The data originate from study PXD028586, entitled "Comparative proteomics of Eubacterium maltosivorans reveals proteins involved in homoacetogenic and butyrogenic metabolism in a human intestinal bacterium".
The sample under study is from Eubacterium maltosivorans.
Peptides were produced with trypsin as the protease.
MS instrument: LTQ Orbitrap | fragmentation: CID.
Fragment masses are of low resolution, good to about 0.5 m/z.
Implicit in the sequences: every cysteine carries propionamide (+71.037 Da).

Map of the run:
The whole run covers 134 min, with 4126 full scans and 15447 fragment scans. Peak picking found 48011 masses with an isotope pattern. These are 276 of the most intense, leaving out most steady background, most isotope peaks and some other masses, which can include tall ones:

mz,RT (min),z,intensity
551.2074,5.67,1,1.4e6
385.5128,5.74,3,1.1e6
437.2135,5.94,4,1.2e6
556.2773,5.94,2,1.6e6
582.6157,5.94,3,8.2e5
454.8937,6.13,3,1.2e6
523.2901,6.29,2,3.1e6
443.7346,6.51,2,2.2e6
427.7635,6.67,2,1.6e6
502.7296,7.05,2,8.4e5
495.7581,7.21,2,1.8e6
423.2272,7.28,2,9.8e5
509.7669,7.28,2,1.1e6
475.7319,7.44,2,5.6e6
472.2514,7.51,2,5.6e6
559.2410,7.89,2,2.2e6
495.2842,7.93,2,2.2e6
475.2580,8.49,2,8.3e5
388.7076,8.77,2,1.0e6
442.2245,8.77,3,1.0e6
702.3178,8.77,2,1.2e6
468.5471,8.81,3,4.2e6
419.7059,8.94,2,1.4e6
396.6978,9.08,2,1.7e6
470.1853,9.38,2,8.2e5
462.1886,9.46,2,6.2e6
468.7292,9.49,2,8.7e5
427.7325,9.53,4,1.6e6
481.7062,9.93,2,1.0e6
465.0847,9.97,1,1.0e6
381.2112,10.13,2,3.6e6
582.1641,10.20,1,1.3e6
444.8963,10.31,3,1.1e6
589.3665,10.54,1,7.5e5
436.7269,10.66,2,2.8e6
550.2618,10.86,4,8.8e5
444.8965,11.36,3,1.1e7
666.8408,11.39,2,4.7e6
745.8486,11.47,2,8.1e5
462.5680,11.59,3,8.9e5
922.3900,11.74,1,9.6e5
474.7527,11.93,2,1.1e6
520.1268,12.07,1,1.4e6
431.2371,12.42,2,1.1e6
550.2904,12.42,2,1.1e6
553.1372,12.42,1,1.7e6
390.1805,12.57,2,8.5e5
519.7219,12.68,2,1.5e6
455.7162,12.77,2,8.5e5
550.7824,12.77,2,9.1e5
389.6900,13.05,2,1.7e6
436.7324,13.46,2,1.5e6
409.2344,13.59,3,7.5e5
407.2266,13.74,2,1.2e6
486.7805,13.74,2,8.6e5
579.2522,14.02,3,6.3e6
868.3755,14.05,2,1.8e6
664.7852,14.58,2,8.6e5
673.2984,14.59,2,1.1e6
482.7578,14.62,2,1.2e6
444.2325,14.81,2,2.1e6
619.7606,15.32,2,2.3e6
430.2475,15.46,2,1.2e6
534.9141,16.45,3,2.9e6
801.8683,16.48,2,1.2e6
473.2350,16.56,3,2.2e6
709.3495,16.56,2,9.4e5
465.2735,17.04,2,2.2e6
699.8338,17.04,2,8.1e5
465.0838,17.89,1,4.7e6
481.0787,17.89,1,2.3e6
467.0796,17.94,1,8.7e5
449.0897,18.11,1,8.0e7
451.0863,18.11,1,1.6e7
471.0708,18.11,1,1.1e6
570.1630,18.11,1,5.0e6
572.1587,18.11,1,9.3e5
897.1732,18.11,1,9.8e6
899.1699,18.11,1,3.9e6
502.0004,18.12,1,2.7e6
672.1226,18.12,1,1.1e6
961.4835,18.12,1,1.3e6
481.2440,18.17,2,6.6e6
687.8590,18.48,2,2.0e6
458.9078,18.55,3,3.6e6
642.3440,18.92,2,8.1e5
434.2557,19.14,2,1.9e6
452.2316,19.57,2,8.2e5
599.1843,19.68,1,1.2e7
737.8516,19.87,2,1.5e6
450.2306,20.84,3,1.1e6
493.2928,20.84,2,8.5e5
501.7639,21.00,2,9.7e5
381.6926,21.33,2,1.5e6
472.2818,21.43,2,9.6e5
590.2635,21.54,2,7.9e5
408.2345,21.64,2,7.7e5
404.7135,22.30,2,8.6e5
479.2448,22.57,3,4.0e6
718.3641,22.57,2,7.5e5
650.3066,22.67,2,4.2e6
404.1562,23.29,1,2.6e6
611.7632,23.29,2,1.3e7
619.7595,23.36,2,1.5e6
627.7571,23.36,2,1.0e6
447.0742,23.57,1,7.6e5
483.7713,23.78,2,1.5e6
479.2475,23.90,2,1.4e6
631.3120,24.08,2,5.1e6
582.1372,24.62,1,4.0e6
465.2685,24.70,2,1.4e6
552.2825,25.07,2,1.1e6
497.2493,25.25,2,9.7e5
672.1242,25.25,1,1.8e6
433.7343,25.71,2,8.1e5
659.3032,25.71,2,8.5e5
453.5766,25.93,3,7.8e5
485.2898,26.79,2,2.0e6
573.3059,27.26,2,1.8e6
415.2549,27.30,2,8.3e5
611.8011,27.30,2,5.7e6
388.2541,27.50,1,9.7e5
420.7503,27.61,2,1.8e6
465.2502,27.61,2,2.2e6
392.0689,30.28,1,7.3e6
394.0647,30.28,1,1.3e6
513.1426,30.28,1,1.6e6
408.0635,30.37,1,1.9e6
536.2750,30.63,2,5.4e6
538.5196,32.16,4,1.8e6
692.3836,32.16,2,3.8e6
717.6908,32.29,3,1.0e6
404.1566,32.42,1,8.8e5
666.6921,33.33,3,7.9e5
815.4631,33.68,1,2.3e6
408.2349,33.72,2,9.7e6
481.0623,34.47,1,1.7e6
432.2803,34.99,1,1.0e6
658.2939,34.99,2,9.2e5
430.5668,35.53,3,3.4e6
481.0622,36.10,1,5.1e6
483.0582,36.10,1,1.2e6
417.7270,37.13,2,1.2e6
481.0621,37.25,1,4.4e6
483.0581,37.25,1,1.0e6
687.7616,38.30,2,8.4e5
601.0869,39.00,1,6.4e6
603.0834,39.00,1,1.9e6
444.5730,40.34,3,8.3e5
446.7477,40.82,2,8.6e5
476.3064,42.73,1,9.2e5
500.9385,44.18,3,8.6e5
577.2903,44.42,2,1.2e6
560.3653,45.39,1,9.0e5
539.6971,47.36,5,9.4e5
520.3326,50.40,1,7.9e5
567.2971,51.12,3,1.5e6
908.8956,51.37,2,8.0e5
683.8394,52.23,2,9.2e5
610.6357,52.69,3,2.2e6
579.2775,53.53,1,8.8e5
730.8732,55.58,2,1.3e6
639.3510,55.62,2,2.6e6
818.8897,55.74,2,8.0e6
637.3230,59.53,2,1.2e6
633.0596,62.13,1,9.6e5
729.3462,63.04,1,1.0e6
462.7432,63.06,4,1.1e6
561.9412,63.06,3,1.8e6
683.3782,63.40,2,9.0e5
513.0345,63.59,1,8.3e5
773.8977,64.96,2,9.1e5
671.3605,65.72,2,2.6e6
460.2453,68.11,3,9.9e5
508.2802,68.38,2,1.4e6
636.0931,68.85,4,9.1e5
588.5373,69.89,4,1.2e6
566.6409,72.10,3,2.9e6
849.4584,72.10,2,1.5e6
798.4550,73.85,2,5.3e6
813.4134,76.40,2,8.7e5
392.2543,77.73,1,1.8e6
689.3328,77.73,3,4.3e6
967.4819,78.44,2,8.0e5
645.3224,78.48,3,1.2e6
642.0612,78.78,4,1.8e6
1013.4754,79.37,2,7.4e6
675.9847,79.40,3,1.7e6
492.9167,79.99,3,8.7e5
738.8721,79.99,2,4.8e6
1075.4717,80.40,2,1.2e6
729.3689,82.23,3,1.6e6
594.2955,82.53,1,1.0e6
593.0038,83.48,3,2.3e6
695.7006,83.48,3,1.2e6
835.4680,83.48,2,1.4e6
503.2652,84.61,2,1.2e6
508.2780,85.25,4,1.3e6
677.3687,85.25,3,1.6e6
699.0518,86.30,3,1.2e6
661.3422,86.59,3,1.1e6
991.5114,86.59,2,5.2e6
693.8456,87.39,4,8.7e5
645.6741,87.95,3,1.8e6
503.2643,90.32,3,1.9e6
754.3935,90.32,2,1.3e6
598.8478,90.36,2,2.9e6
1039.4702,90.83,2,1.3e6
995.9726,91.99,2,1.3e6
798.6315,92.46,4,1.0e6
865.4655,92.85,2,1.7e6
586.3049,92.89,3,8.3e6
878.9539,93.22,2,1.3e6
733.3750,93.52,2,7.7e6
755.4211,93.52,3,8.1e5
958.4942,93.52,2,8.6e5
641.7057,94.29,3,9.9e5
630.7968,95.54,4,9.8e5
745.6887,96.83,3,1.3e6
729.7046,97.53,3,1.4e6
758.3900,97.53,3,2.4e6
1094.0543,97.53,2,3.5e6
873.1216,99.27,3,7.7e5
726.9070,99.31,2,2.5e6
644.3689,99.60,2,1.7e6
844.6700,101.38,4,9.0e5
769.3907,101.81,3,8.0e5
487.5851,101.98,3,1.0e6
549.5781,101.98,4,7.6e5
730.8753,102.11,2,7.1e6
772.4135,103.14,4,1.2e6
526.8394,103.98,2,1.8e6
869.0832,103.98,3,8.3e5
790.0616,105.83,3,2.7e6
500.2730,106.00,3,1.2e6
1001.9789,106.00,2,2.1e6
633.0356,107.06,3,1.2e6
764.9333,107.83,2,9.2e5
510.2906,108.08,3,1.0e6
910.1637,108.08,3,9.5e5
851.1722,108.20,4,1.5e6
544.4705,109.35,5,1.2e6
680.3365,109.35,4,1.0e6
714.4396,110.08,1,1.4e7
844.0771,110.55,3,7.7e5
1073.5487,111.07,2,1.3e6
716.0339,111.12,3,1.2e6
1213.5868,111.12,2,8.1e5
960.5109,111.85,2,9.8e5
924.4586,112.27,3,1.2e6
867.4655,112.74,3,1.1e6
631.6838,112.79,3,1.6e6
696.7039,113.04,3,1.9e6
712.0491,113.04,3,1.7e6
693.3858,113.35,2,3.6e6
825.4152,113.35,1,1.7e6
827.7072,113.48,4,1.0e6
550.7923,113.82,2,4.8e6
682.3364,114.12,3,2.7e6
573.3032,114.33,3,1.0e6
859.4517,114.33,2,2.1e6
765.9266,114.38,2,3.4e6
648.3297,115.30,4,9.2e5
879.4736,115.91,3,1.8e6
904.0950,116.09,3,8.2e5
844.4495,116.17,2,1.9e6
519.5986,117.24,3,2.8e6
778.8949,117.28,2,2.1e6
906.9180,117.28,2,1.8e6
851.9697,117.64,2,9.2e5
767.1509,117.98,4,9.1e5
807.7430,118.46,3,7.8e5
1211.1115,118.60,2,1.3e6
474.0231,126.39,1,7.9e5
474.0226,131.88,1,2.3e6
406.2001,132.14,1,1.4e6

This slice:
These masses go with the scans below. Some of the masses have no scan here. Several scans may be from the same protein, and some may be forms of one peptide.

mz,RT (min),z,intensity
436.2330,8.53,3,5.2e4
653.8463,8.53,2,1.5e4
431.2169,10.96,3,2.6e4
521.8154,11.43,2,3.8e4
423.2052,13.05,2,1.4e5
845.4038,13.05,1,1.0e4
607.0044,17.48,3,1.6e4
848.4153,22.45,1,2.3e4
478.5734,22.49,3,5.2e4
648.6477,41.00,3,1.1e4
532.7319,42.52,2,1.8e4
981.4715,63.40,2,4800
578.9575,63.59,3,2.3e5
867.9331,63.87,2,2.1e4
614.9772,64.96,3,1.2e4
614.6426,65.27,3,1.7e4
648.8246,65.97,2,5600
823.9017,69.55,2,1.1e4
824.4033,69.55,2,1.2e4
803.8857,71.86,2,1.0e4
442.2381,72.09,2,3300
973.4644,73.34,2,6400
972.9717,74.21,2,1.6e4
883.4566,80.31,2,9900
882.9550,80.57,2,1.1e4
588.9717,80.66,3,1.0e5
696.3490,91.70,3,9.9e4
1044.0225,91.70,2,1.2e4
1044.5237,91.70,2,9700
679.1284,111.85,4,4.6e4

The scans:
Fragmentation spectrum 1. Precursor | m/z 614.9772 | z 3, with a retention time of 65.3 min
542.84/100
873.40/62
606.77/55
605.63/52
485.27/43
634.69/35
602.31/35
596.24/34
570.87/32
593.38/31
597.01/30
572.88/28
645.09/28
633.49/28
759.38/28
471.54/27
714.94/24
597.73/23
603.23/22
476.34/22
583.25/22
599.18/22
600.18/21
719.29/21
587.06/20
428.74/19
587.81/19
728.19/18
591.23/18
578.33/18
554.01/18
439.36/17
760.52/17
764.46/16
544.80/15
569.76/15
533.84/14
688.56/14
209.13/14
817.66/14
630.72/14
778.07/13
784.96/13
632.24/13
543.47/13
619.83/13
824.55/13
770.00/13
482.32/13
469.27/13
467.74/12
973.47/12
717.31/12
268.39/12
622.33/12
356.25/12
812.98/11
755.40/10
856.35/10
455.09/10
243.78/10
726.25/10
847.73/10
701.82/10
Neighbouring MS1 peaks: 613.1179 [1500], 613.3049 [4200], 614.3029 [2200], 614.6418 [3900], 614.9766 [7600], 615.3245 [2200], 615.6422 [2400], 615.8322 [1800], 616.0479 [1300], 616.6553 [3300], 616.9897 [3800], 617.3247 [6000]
Fragment ions: 209.13 b2; 485.27 b8^2+; 542.84 b9^2+; 602.31 y5; 778.07 b14^2+; 817.66 y14^2+; 856.35 b7; 873.40 y8
Peptide: AHNKEEFIDGVNEALR via the M+1 peak, near certain, 99%

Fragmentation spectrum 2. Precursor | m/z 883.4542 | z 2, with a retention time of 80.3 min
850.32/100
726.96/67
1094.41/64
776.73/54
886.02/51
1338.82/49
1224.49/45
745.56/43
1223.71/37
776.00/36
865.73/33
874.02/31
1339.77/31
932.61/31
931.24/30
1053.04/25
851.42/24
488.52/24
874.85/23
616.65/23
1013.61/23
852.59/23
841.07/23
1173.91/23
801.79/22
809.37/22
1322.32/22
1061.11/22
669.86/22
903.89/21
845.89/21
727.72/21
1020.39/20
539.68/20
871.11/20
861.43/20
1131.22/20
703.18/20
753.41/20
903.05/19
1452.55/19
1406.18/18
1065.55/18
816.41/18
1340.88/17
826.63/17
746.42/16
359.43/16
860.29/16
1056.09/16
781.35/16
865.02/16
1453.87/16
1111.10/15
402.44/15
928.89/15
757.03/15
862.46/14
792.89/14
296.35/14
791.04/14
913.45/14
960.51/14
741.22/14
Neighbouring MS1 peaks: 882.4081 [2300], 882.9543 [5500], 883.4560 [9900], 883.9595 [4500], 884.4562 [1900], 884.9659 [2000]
Fragment ions: 296.35 b3-H2O; 359.43 y3; 488.52 y4; 616.65 y5; 669.86 y11^2+; 745.56 y6; 746.42 y6 isotope; 776.00 y13^2+; 816.41 b7-H2O; 826.63 y14^2+; 874.02 p-H2O^2+; 1094.41 y9; 1223.71 y10; 1338.82 y11; 1339.77 y11 isotope
Peptide: ITVLDEYADEKELAR via the M+1 peak, near certain, 99%

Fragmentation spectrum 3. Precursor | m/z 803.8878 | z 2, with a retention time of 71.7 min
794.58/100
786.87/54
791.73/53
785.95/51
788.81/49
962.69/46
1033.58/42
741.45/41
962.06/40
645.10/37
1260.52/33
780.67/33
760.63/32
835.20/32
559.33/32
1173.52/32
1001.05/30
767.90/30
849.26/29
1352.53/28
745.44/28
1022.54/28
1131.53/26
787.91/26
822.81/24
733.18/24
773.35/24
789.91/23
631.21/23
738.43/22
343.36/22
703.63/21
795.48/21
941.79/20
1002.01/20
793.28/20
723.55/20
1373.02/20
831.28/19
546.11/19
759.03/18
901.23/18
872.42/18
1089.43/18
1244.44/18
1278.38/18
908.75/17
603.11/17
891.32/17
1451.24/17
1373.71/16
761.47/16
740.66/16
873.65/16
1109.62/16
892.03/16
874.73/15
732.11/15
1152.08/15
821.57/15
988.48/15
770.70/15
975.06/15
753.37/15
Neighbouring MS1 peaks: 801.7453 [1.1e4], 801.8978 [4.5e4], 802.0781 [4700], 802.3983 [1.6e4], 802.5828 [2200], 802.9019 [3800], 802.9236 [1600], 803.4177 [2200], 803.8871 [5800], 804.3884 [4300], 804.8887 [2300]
Fragment ions: 546.11 b5; 645.10 b6; 794.58 p-H2O^2+; 831.28 b8; 891.32 y9; 962.69 y10; 1131.53 b12; 1260.52 b13; 1373.71 b14
Peptide: AIDDMVADGTAAEISK, near certain, 99%

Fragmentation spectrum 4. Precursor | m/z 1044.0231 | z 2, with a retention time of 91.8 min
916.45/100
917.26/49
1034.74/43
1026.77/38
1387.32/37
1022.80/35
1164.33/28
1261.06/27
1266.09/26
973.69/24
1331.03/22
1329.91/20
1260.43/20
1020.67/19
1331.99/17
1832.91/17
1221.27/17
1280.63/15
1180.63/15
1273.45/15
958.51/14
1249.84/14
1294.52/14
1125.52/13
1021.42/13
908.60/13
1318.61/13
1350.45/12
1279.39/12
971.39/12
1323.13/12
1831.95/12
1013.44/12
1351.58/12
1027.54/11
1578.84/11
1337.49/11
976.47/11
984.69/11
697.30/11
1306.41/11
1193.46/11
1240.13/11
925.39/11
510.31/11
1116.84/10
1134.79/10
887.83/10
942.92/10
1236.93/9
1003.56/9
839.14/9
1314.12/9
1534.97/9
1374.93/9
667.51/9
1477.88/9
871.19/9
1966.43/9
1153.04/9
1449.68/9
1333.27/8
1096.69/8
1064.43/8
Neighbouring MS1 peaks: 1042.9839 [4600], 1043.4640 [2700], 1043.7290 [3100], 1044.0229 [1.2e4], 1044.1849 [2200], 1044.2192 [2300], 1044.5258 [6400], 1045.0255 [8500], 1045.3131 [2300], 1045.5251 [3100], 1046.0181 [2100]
Fragment ions: 510.31 y4; 916.45 y16^2+; 1034.74 p-H2O^2+; 1064.43 y8; 1279.39 y10; 1350.45 y11; 1351.58 y11 isotope; 1449.68 y12; 1831.95 y16
Peptide: AAIPGEVVASKEFYDYEAK, very likely, 90%

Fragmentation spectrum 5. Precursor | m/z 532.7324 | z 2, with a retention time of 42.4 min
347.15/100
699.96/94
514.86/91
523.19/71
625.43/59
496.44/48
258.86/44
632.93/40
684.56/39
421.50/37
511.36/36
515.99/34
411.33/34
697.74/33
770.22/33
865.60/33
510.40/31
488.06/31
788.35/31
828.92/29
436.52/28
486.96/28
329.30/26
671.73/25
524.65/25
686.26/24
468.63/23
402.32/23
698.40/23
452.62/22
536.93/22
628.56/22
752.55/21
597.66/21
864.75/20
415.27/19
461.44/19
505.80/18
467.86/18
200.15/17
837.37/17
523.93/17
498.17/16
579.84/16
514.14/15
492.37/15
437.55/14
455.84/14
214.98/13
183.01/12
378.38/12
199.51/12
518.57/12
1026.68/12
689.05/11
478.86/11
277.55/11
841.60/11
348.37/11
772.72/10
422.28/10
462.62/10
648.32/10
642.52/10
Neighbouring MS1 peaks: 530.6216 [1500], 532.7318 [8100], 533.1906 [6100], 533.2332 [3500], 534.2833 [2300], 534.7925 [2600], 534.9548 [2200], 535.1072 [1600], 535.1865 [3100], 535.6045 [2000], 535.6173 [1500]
Fragment ions: 200.15 y2-H2O; 329.30 y3-H2O; 347.15 y3; 510.40 y4; 523.93 p-H2O^2+; 625.43 y5; 788.35 y6
Peptide: EFYDYEAK, near certain, 99%

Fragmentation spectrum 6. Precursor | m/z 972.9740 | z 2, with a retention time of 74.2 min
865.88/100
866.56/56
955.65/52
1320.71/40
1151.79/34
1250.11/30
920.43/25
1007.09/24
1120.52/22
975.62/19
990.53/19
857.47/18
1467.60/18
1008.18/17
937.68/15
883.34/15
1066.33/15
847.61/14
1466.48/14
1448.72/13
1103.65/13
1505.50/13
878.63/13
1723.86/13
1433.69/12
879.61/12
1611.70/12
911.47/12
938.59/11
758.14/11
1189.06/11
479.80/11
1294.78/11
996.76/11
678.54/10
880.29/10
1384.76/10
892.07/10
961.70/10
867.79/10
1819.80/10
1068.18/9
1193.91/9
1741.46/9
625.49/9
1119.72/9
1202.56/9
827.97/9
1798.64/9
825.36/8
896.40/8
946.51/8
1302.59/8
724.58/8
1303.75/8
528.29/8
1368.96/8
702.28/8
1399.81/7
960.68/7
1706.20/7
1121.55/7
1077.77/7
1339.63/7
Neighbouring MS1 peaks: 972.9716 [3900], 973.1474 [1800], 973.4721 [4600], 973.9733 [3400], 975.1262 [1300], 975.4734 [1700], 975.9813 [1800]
Fragment ions: 625.49 b6 or y12^2+; 825.36 b8; 865.88 y17^2+; 920.43 b9-H2O; 1007.09 y10; 1008.18 y10 isotope; 1066.33 b10; 1120.52 y11; 1121.55 y11 isotope; 1320.71 y13; 1433.69 y14; 1448.72 b14-H2O; 1466.48 b14; 1505.50 b15-H2O; 1798.64 b18
Peptide: LTPEAIAEIQNNGDGSMGK, near certain, 99%

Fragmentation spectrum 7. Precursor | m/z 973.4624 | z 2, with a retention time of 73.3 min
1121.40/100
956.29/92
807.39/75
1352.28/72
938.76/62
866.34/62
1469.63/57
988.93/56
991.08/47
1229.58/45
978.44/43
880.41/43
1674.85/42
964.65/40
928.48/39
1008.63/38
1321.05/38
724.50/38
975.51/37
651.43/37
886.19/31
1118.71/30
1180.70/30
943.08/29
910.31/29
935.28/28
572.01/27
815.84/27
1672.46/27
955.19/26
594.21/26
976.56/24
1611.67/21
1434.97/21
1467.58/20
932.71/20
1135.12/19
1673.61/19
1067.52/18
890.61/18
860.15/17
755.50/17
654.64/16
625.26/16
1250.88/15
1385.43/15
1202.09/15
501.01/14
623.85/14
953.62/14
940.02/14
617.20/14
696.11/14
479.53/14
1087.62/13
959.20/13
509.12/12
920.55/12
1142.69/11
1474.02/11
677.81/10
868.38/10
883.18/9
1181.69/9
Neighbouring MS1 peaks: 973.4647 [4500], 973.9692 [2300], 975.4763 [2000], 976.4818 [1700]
Fragment ions: 479.53 y5; 594.21 y6; 625.26 b6; 651.43 y7; 807.39 b8-H2O; 866.34 y17^2+; 880.41 y9; 920.55 b9-H2O; 938.76 b9; 964.65 p-H2O^2+; 1008.63 y10; 1121.40 y11; 1180.70 b11; 1181.69 b11 isotope; 1434.97 y14; 1467.58 b14; 1611.67 b16
Peptide: LTPEAIAEIQNN[Deamidated]GDGSMGK, likely, 80%; or LTPEAIAEIQN[Deamidated]NGDGSMGK, long shot, 10%

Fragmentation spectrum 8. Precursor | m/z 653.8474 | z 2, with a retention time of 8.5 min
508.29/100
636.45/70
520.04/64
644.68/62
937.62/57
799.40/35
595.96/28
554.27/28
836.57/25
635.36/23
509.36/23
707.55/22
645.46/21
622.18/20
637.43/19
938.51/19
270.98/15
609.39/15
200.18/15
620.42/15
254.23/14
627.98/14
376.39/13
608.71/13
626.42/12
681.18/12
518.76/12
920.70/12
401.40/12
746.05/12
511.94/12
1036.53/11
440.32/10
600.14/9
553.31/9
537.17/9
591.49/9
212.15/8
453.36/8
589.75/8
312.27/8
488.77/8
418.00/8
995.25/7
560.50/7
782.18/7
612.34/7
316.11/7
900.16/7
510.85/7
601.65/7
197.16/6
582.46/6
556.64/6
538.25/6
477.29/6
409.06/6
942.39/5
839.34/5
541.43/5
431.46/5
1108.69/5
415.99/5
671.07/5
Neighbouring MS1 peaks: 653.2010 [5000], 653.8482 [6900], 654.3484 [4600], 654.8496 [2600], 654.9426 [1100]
Fragment ions: 200.18 b2; 254.23 b3-NH3; 270.98 b3; 312.27 y2; 453.36 b5-H2O; 508.29 y4; 509.36 y4 isotope; 518.76 y9^2+; 582.46 b6-H2O; 636.45 y5; 637.43 y5 isotope; 644.68 p-H2O^2+; 707.55 y6; 799.40 b8; 836.57 y7; 937.62 y8; 938.51 y8 isotope; 1036.53 y9
Peptide: AQAVTEAQPVHR, near certain, 99%

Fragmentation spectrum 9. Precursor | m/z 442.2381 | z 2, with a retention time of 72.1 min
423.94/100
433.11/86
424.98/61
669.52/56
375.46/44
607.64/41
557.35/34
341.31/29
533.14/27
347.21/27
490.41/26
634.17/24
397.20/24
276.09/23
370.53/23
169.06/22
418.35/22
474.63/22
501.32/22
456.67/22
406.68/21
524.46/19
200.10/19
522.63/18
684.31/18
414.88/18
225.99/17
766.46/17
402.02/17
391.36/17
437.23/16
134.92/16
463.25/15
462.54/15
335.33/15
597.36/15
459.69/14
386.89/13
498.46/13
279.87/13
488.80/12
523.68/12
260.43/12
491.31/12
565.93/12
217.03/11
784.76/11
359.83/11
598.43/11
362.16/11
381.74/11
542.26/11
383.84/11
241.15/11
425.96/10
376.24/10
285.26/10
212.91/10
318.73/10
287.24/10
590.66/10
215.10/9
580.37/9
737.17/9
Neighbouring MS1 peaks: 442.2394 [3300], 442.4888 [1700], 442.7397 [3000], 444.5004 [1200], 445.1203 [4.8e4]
Fragment ions: 215.10 b2; 362.16 b3; 375.46 y3; 433.11 p-H2O^2+; 522.63 y4; 669.52 y5
Peptide: VDFFVTR, likely, 70%

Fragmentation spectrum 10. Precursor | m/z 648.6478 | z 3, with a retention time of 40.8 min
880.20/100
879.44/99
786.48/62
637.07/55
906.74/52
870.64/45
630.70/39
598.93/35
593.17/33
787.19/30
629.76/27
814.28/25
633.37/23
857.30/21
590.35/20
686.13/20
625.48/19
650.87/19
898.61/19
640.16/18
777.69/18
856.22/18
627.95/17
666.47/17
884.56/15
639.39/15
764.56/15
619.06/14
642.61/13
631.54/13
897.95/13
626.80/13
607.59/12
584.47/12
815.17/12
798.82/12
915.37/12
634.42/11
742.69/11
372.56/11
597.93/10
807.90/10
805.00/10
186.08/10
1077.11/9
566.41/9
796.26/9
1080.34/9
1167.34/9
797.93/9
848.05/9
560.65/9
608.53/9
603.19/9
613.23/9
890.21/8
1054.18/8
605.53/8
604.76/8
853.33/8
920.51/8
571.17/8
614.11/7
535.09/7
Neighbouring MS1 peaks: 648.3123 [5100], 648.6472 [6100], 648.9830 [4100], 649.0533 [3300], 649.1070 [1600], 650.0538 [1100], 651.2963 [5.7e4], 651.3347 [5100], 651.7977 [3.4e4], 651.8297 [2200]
Fragment ions: 186.08 b2; 571.17 b15^3+; 633.37 b11^2+; 642.61 p-H2O^3+; 686.13 y12^2+; 786.48 y14^2+; 798.82 b14^2+; 853.33 b8-H2O; 856.22 b15^2+; 870.64 y15-H2O^2+; 879.44 y15^2+; 906.74 b16^2+; 915.37 y16^2+
Peptide: NAWSNAVKEKHTNDDTL via the M+1 peak, very likely, 90%

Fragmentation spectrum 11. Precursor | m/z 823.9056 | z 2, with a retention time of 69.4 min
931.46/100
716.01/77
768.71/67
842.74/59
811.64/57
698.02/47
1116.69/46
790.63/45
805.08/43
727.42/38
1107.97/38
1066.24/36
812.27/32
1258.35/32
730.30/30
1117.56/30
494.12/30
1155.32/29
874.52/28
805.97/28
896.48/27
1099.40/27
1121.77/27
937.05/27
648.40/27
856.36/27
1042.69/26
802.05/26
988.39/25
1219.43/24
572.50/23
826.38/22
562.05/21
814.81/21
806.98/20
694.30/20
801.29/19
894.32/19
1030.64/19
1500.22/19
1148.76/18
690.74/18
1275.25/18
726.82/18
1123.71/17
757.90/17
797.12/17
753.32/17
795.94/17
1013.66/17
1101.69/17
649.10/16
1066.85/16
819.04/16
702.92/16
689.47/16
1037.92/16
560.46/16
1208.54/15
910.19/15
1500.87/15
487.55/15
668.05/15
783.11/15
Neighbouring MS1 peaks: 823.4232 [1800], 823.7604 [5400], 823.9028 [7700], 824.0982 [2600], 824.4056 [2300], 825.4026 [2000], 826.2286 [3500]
Fragment ions: 698.02 b6-H2O; 702.92 y12^2+; 716.01 b6; 801.29 y7-NH3 or a7; 814.81 p-H2O^2+; 931.46 y8; 1258.35 b11; 1275.25 y11
Peptide: EIECAVLEENGEIK, near certain, 99%

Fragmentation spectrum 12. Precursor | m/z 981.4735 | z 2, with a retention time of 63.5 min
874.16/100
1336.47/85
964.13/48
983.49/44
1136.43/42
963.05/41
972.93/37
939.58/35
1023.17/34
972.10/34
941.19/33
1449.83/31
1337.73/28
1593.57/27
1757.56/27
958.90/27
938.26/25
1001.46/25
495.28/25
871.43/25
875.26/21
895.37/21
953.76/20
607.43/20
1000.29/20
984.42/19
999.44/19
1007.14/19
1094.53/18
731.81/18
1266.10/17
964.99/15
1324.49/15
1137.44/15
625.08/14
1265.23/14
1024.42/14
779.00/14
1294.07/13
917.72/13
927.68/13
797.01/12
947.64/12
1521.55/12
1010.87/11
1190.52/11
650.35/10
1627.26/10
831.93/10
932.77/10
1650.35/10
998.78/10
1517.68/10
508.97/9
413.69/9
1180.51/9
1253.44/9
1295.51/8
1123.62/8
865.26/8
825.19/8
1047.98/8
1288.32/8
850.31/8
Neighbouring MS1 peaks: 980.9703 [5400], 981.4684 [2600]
Fragment ions: 495.28 y5; 607.43 b6-H2O; 625.08 b6; 825.19 b8 or y16^2+; 874.16 y17^2+; 895.37 y9; 938.26 b9; 972.10 p-H2O^2+; 972.93 p-NH3^2+; 1023.17 y10; 1136.43 y11; 1137.44 y11 isotope; 1180.51 b11; 1265.23 y12; 1336.47 y13; 1449.83 y14; 1593.57 b16-NH3; 1757.56 b17
Peptide: LTPEAIAEIQNNGDGSM[Oxidation]GK via the M+1 peak, very likely, 90%; or LTPEAIAEIQNN[Deamidated]GDGSM[Oxidation]GK, long shot, 5%

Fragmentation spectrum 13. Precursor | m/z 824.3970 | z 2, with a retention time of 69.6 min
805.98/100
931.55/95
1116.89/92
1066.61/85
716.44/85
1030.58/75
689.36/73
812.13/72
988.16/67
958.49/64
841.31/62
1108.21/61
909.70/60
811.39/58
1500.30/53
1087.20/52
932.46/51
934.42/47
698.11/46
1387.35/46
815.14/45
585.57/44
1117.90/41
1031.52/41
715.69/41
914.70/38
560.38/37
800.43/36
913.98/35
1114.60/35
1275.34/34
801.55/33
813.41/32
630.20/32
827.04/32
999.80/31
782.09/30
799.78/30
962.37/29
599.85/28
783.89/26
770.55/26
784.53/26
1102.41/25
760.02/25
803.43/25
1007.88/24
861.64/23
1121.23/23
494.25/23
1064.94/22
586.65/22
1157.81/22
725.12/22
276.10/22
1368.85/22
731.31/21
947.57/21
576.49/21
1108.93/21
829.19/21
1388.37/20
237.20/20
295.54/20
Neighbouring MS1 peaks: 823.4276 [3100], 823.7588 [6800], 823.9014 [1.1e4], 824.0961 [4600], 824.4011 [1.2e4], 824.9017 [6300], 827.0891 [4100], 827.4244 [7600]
Fragment ions: 560.38 y5; 689.36 y6; 716.44 b6; 811.39 b7-H2O; 815.14 p-H2O^2+; 829.19 b7; 931.55 y8; 932.46 y8 isotope; 958.49 b8; 1030.58 y9; 1031.52 y9 isotope
Peptide: EIECAVLEENGEIK via the M+1 peak, very likely, 90%; or EIECAVLEEN[Deamidated]GEIK, long shot, 10%

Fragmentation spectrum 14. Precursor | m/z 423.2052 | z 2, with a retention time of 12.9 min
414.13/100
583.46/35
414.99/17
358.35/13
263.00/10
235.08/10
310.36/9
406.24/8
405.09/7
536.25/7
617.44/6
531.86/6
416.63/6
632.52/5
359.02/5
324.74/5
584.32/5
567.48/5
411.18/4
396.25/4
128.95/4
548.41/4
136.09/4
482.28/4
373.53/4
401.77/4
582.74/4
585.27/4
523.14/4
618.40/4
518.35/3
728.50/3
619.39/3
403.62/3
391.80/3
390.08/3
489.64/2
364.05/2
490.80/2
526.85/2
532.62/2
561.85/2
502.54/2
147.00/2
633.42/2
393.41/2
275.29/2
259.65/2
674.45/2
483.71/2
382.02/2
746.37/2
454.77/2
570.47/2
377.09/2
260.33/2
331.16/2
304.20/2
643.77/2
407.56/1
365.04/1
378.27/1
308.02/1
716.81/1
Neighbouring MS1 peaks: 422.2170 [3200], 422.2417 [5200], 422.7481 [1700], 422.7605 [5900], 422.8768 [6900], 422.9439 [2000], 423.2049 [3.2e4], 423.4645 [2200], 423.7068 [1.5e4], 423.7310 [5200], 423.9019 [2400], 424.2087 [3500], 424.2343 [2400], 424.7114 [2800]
Fragment ions: 136.09 Imm-Y; 235.08 a2; 263.00 b2; 310.36 y2; 414.13 p-H2O^2+; 482.28 y4; 518.35 b5-H2O; 536.25 b5; 583.46 y5; 584.32 y5 isotope; 728.50 y6-H2O
Peptide: VYTGDYK, very likely, 95%

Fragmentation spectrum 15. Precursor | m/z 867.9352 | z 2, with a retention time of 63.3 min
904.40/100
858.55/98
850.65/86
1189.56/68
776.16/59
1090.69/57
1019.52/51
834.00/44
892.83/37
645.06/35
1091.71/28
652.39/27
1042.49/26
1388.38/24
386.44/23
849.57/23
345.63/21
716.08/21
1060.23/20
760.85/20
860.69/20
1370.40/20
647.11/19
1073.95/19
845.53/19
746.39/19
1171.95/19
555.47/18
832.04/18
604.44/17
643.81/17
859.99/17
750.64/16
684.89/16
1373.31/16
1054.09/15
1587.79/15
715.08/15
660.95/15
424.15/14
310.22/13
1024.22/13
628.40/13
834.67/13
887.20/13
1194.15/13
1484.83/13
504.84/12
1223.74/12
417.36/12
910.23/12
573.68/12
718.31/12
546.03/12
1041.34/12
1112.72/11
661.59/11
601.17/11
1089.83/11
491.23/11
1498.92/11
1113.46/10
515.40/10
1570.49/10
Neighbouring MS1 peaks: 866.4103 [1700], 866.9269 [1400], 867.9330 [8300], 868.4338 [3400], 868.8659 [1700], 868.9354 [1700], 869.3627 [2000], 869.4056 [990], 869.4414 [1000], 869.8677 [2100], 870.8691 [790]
Compared with scan 3, this peptide measures about 128.09 Da heavier. Recurring here: that scan's b5 and b6. Shifted by that mass: that scan's y9 to 1019.52 (y10 here), y10 to 1090.69 (y11 here).
Fragment ions: 424.15 y8^2+; 546.03 b5; 604.44 y5; 645.06 b6; 660.95 y13^2+; 716.08 b7; 718.31 y14^2+; 746.39 y7; 776.16 y15^2+; 858.55 p-H2O^2+; 904.40 y9; 1019.52 y10; 1042.49 b11-H2O; 1060.23 b11; 1090.69 y11; 1091.71 y11 isotope; 1113.46 b12-H2O; 1189.56 y12
Peptide: AIDDMVADGTAAEISKK, near certain, 99%

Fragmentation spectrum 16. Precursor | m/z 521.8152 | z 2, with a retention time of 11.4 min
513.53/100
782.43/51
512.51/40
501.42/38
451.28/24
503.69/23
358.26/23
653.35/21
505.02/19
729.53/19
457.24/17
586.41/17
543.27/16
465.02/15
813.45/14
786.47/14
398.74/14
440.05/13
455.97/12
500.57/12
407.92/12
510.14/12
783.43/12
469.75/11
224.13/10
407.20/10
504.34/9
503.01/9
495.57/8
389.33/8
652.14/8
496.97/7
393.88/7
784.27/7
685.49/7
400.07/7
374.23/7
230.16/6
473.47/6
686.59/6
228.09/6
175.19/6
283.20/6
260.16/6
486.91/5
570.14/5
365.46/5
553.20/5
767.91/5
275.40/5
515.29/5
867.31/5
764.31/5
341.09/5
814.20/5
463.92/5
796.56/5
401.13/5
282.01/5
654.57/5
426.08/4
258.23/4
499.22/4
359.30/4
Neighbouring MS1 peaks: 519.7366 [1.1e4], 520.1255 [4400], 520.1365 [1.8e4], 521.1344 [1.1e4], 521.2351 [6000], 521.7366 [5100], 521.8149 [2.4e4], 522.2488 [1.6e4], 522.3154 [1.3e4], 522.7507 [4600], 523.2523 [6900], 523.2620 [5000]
Fragment ions: 230.16 b2; 258.23 y2-NH3; 275.40 y2; 341.09 b3-NH3; 358.26 b3; 359.30 b3 isotope; 374.23 y3; 407.20 y7^2+; 457.24 b4; 465.02 y8^2+; 473.47 y4; 512.51 p-H2O^2+; 553.20 b5-NH3; 586.41 y5; 685.49 y6; 796.56 y7-NH3; 813.45 y7
Peptide: NDQVIVVKK, near certain, 99%

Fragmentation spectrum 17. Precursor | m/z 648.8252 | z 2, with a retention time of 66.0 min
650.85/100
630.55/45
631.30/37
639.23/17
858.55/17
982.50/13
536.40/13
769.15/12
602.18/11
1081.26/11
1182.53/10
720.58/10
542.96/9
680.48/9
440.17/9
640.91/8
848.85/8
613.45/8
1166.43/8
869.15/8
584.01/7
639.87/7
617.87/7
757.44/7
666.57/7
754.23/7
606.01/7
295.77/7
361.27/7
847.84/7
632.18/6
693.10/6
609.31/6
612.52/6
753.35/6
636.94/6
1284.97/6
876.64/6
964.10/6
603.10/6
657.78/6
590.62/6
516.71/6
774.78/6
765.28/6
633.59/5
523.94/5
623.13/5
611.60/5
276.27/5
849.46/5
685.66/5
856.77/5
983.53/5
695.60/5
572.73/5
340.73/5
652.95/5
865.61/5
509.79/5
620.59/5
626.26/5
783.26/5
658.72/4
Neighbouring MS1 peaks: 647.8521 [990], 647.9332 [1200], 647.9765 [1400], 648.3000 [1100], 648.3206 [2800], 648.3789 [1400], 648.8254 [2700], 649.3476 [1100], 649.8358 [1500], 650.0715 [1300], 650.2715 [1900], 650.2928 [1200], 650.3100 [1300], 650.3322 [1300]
Fragment ions: 276.27 y2; 639.23 p-H2O^2+; 754.23 y6; 869.15 y7; 982.50 y8; 983.53 y8 isotope; 1081.26 y9; 1182.53 y10
Peptide: ITVLDEYADEK via the M+1 peak, very likely, 85%

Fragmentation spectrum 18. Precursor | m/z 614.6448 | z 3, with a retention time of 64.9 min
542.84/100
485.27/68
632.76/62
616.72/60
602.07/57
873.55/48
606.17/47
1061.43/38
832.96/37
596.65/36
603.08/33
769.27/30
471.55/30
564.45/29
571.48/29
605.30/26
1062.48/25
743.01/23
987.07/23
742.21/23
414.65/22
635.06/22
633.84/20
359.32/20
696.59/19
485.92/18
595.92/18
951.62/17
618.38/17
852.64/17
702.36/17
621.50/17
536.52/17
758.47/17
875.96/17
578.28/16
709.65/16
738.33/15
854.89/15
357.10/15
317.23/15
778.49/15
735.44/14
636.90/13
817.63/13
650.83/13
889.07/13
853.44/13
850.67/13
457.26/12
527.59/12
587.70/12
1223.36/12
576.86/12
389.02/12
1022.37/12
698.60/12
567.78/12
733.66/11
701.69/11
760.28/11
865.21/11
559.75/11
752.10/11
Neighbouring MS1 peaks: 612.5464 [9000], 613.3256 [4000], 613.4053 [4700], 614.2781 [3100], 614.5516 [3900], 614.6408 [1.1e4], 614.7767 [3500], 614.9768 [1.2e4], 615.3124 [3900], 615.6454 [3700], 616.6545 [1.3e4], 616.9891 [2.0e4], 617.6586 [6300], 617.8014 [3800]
Fragment ions: 359.32 y3; 485.27 b8^2+; 542.84 b9^2+; 567.78 y10^2+; 571.48 b10^2+; 602.07 y5; 696.59 y12^2+; 758.47 y7; 817.63 y14^2+; 873.55 y8
Peptide: AHNKEEFIDGVNEALR, near certain, 99%

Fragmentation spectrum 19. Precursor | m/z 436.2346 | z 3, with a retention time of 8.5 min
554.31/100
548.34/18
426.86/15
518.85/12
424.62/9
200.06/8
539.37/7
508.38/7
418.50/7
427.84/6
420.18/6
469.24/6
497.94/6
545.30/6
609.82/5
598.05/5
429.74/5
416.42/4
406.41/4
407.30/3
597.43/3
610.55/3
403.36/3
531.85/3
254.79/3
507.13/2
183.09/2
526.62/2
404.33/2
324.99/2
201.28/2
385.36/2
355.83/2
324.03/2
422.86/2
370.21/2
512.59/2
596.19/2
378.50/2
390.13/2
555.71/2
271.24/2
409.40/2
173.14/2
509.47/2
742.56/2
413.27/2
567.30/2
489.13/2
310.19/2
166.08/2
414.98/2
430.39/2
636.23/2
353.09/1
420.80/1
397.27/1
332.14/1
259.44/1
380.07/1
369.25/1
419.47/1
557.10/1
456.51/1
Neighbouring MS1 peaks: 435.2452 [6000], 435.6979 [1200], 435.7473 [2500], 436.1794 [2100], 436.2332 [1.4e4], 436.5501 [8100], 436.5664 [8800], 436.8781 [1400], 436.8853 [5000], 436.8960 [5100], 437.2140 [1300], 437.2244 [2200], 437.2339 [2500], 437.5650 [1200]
Same neutral mass as scan 8, at another charge and at about the same time. Recurring here: scan 8's b2, b3, y4 and y9^2+.
Fragment ions: 200.06 b2; 271.24 b3; 370.21 b4; 469.24 y8^2+; 508.38 y4; 509.47 y4 isotope; 518.85 y9^2+; 554.31 y10^2+
Peptide: AQAVTEAQPVHR, near certain, 99%

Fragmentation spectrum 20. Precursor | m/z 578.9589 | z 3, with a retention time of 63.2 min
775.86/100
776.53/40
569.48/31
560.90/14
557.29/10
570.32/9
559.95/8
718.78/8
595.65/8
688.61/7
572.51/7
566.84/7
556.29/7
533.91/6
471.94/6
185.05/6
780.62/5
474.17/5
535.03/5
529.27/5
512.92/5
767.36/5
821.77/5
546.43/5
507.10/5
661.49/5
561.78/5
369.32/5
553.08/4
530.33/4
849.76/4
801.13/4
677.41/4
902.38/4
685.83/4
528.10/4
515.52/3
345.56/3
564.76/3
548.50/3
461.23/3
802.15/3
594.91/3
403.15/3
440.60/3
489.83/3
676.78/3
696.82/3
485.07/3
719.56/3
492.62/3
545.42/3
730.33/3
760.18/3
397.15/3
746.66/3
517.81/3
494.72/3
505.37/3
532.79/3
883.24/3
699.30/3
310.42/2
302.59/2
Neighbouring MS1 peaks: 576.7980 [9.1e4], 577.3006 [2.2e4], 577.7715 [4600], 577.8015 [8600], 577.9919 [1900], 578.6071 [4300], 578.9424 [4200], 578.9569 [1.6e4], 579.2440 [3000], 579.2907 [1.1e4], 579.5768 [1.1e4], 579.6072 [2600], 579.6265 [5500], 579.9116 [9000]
Fragment ions: 185.05 b2; 557.29 b12-H2O^2+; 775.86 y15^2+
Peptide: AIDDMVADGTAAEISKK, very likely, 90%

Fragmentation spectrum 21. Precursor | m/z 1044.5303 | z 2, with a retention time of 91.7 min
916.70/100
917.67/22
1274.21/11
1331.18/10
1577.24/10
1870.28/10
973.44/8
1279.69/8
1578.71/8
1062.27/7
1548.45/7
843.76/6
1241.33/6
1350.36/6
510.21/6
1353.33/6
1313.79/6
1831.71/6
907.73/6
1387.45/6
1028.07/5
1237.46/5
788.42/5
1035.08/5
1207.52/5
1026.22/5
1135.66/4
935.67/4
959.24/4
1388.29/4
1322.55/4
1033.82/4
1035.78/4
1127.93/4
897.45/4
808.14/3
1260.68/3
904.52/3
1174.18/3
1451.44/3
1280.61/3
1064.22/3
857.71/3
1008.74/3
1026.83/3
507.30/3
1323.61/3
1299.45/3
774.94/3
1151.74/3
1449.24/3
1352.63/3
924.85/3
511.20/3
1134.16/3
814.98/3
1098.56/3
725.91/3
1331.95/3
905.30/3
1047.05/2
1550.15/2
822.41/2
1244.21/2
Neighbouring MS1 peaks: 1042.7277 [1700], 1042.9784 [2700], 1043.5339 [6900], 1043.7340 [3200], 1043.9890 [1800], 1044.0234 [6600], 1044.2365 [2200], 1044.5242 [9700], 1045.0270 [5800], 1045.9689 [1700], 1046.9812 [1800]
Fragment ions: 510.21 y4; 774.94 y13^2+; 788.42 y6; 916.70 y16^2+; 973.44 y17^2+; 1035.08 p-H2O^2+; 1064.22 y8; 1135.66 b12-NH3; 1279.69 y10; 1280.61 y10 isotope; 1831.71 y16
Peptide: AAIPGEVVASKEFYDYEAK via the M+1 peak, near certain, 99%

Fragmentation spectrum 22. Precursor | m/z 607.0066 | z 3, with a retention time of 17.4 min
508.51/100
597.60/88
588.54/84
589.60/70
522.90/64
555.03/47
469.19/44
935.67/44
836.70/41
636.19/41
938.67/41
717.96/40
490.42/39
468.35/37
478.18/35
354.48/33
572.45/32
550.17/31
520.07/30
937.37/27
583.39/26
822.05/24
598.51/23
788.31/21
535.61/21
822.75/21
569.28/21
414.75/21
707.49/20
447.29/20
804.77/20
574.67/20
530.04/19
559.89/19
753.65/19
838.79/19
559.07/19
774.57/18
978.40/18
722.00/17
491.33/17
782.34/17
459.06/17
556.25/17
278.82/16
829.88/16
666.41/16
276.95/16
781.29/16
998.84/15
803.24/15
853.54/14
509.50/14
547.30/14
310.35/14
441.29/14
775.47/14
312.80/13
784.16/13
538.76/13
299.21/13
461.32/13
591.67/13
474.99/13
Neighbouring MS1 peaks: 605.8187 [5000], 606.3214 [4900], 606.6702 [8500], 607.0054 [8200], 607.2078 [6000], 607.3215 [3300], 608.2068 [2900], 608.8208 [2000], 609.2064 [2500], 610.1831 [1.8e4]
Fragment ions: 354.48 y6^2+; 441.29 b10^2+; 490.42 y4-H2O; 491.33 y4-H2O isotope; 508.51 y4; 509.50 y4 isotope; 583.39 b7; 636.19 y5; 707.49 y6; 717.96 y13^2+; 753.65 y14^2+; 782.34 b9; 803.24 y15^2+; 822.75 b17^2+; 836.70 y7; 838.79 y16^2+; 937.37 y8
Peptide: AAAVAKAQAVTEAQPVHR via the M+1 peak, near certain, 99%

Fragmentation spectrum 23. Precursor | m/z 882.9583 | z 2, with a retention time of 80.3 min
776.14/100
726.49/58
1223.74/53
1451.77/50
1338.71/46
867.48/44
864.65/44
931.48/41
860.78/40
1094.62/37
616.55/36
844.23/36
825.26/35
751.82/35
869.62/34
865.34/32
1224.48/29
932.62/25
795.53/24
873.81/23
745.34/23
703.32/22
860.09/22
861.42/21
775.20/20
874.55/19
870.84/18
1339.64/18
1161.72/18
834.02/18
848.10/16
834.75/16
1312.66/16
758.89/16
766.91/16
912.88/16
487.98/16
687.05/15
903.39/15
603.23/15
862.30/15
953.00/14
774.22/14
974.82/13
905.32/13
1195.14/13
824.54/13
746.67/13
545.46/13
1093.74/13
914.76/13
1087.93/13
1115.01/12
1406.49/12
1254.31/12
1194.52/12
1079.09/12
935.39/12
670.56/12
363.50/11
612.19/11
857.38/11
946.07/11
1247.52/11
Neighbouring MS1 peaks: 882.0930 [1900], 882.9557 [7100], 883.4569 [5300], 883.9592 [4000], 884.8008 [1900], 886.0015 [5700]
Fragment ions: 616.55 y5; 726.49 y12^2+; 745.34 y6; 776.14 y13^2+; 860.78 y7; 931.48 y8; 932.62 y8 isotope; 1094.62 y9; 1223.74 y10; 1338.71 y11; 1339.64 y11 isotope; 1451.77 y12
Peptide: ITVLDEYADEKELAR, near certain, 99%

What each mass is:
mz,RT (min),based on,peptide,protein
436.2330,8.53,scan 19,AQAVTEAQPVHR,Uncharacterized protein (A0A4P9CER1)
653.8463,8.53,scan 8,AQAVTEAQPVHR,Uncharacterized protein (A0A4P9CER1)
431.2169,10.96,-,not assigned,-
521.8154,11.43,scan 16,NDQVIVVKK,Amino acid ABC transporter substrate-binding protein (A0A4P9CA69)
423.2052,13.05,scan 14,VYTGDYK,ddl
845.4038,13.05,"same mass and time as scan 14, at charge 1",VYTGDYK,ddl
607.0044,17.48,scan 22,AAAVAKAQAVTEAQPVHR via the M+1 peak,Uncharacterized protein (A0A4P9CER1)
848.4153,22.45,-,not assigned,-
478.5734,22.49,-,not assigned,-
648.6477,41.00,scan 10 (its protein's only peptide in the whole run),NAWSNAVKEKHTNDDTL via the M+1 peak,Uncharacterized protein (A0A4P9C8S7) (rests on one peptide)
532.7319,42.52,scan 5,EFYDYEAK,ddl
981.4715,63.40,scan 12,LTPEAIAEIQNNGDGSM[Oxidation]GK via the M+1 peak,Uncharacterized protein (A0A4P9CER1)
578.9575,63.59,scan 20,AIDDMVADGTAAEISKK,Amino acid ABC transporter substrate-binding protein (A0A4P9CA69)
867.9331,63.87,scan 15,AIDDMVADGTAAEISKK,Amino acid ABC transporter substrate-binding protein (A0A4P9CA69)
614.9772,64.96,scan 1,AHNKEEFIDGVNEALR via the M+1 peak,ddl
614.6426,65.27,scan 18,AHNKEEFIDGVNEALR,ddl
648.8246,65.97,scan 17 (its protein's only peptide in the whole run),ITVLDEYADEK via the M+1 peak,Uncharacterized protein (A0A4P9C8S7) (rests on one peptide)
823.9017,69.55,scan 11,EIECAVLEENGEIK,ddl
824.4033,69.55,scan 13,EIECAVLEENGEIK via the M+1 peak,ddl
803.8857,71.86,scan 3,AIDDMVADGTAAEISK,Amino acid ABC transporter substrate-binding protein (A0A4P9CA69)
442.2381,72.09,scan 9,VDFFVTR (uncertain),"ddl, if the peptide is right"
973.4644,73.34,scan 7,LTPEAIAEIQNN[Deamidated]GDGSMGK (site uncertain),Uncharacterized protein (A0A4P9CER1)
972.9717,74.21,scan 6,LTPEAIAEIQNNGDGSMGK,Uncharacterized protein (A0A4P9CER1)
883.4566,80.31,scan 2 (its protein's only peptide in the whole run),ITVLDEYADEKELAR via the M+1 peak,Uncharacterized protein (A0A4P9C8S7) (rests on one peptide)
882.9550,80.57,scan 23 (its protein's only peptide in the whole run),ITVLDEYADEKELAR,Uncharacterized protein (A0A4P9C8S7) (rests on one peptide)
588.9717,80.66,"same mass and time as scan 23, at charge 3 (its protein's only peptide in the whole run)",ITVLDEYADEKELAR,Uncharacterized protein (A0A4P9C8S7) (rests on one peptide)
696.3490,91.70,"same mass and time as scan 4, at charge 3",AAIPGEVVASKEFYDYEAK,ddl
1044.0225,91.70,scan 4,AAIPGEVVASKEFYDYEAK,ddl
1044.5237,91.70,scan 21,AAIPGEVVASKEFYDYEAK via the M+1 peak,ddl
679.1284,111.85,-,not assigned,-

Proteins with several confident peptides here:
- Scans 1, 4, 5, 11, 13, 14, 18 and 21: 5 peptides of D-alanine--D-alanine ligase (ddl, A0A4P9CAF5). These scans cover residues 212-218, 348-363 and 378-410 of its 509 residues. Scan 9 may belong here too.
- Scans 2, 10, 17 and 23: 3 peptides of Uncharacterized protein (CPZ25_011005, A0A4P9C8S7). These scans cover residues 29-43 and 69-85 of its 85 residues.
- Scans 3, 15, 16 and 20: 3 peptides of Amino acid ABC transporter substrate-binding protein (CPZ25_014565, A0A4P9CA69). These scans cover residues 128-136 and 244-260 of its 271 residues.
- Scans 6, 7, 8, 12, 19 and 22: 3 peptides of Uncharacterized protein (CPZ25_018520, A0A4P9CER1). These scans cover residues 227-245 and 430-447 of its 541 residues.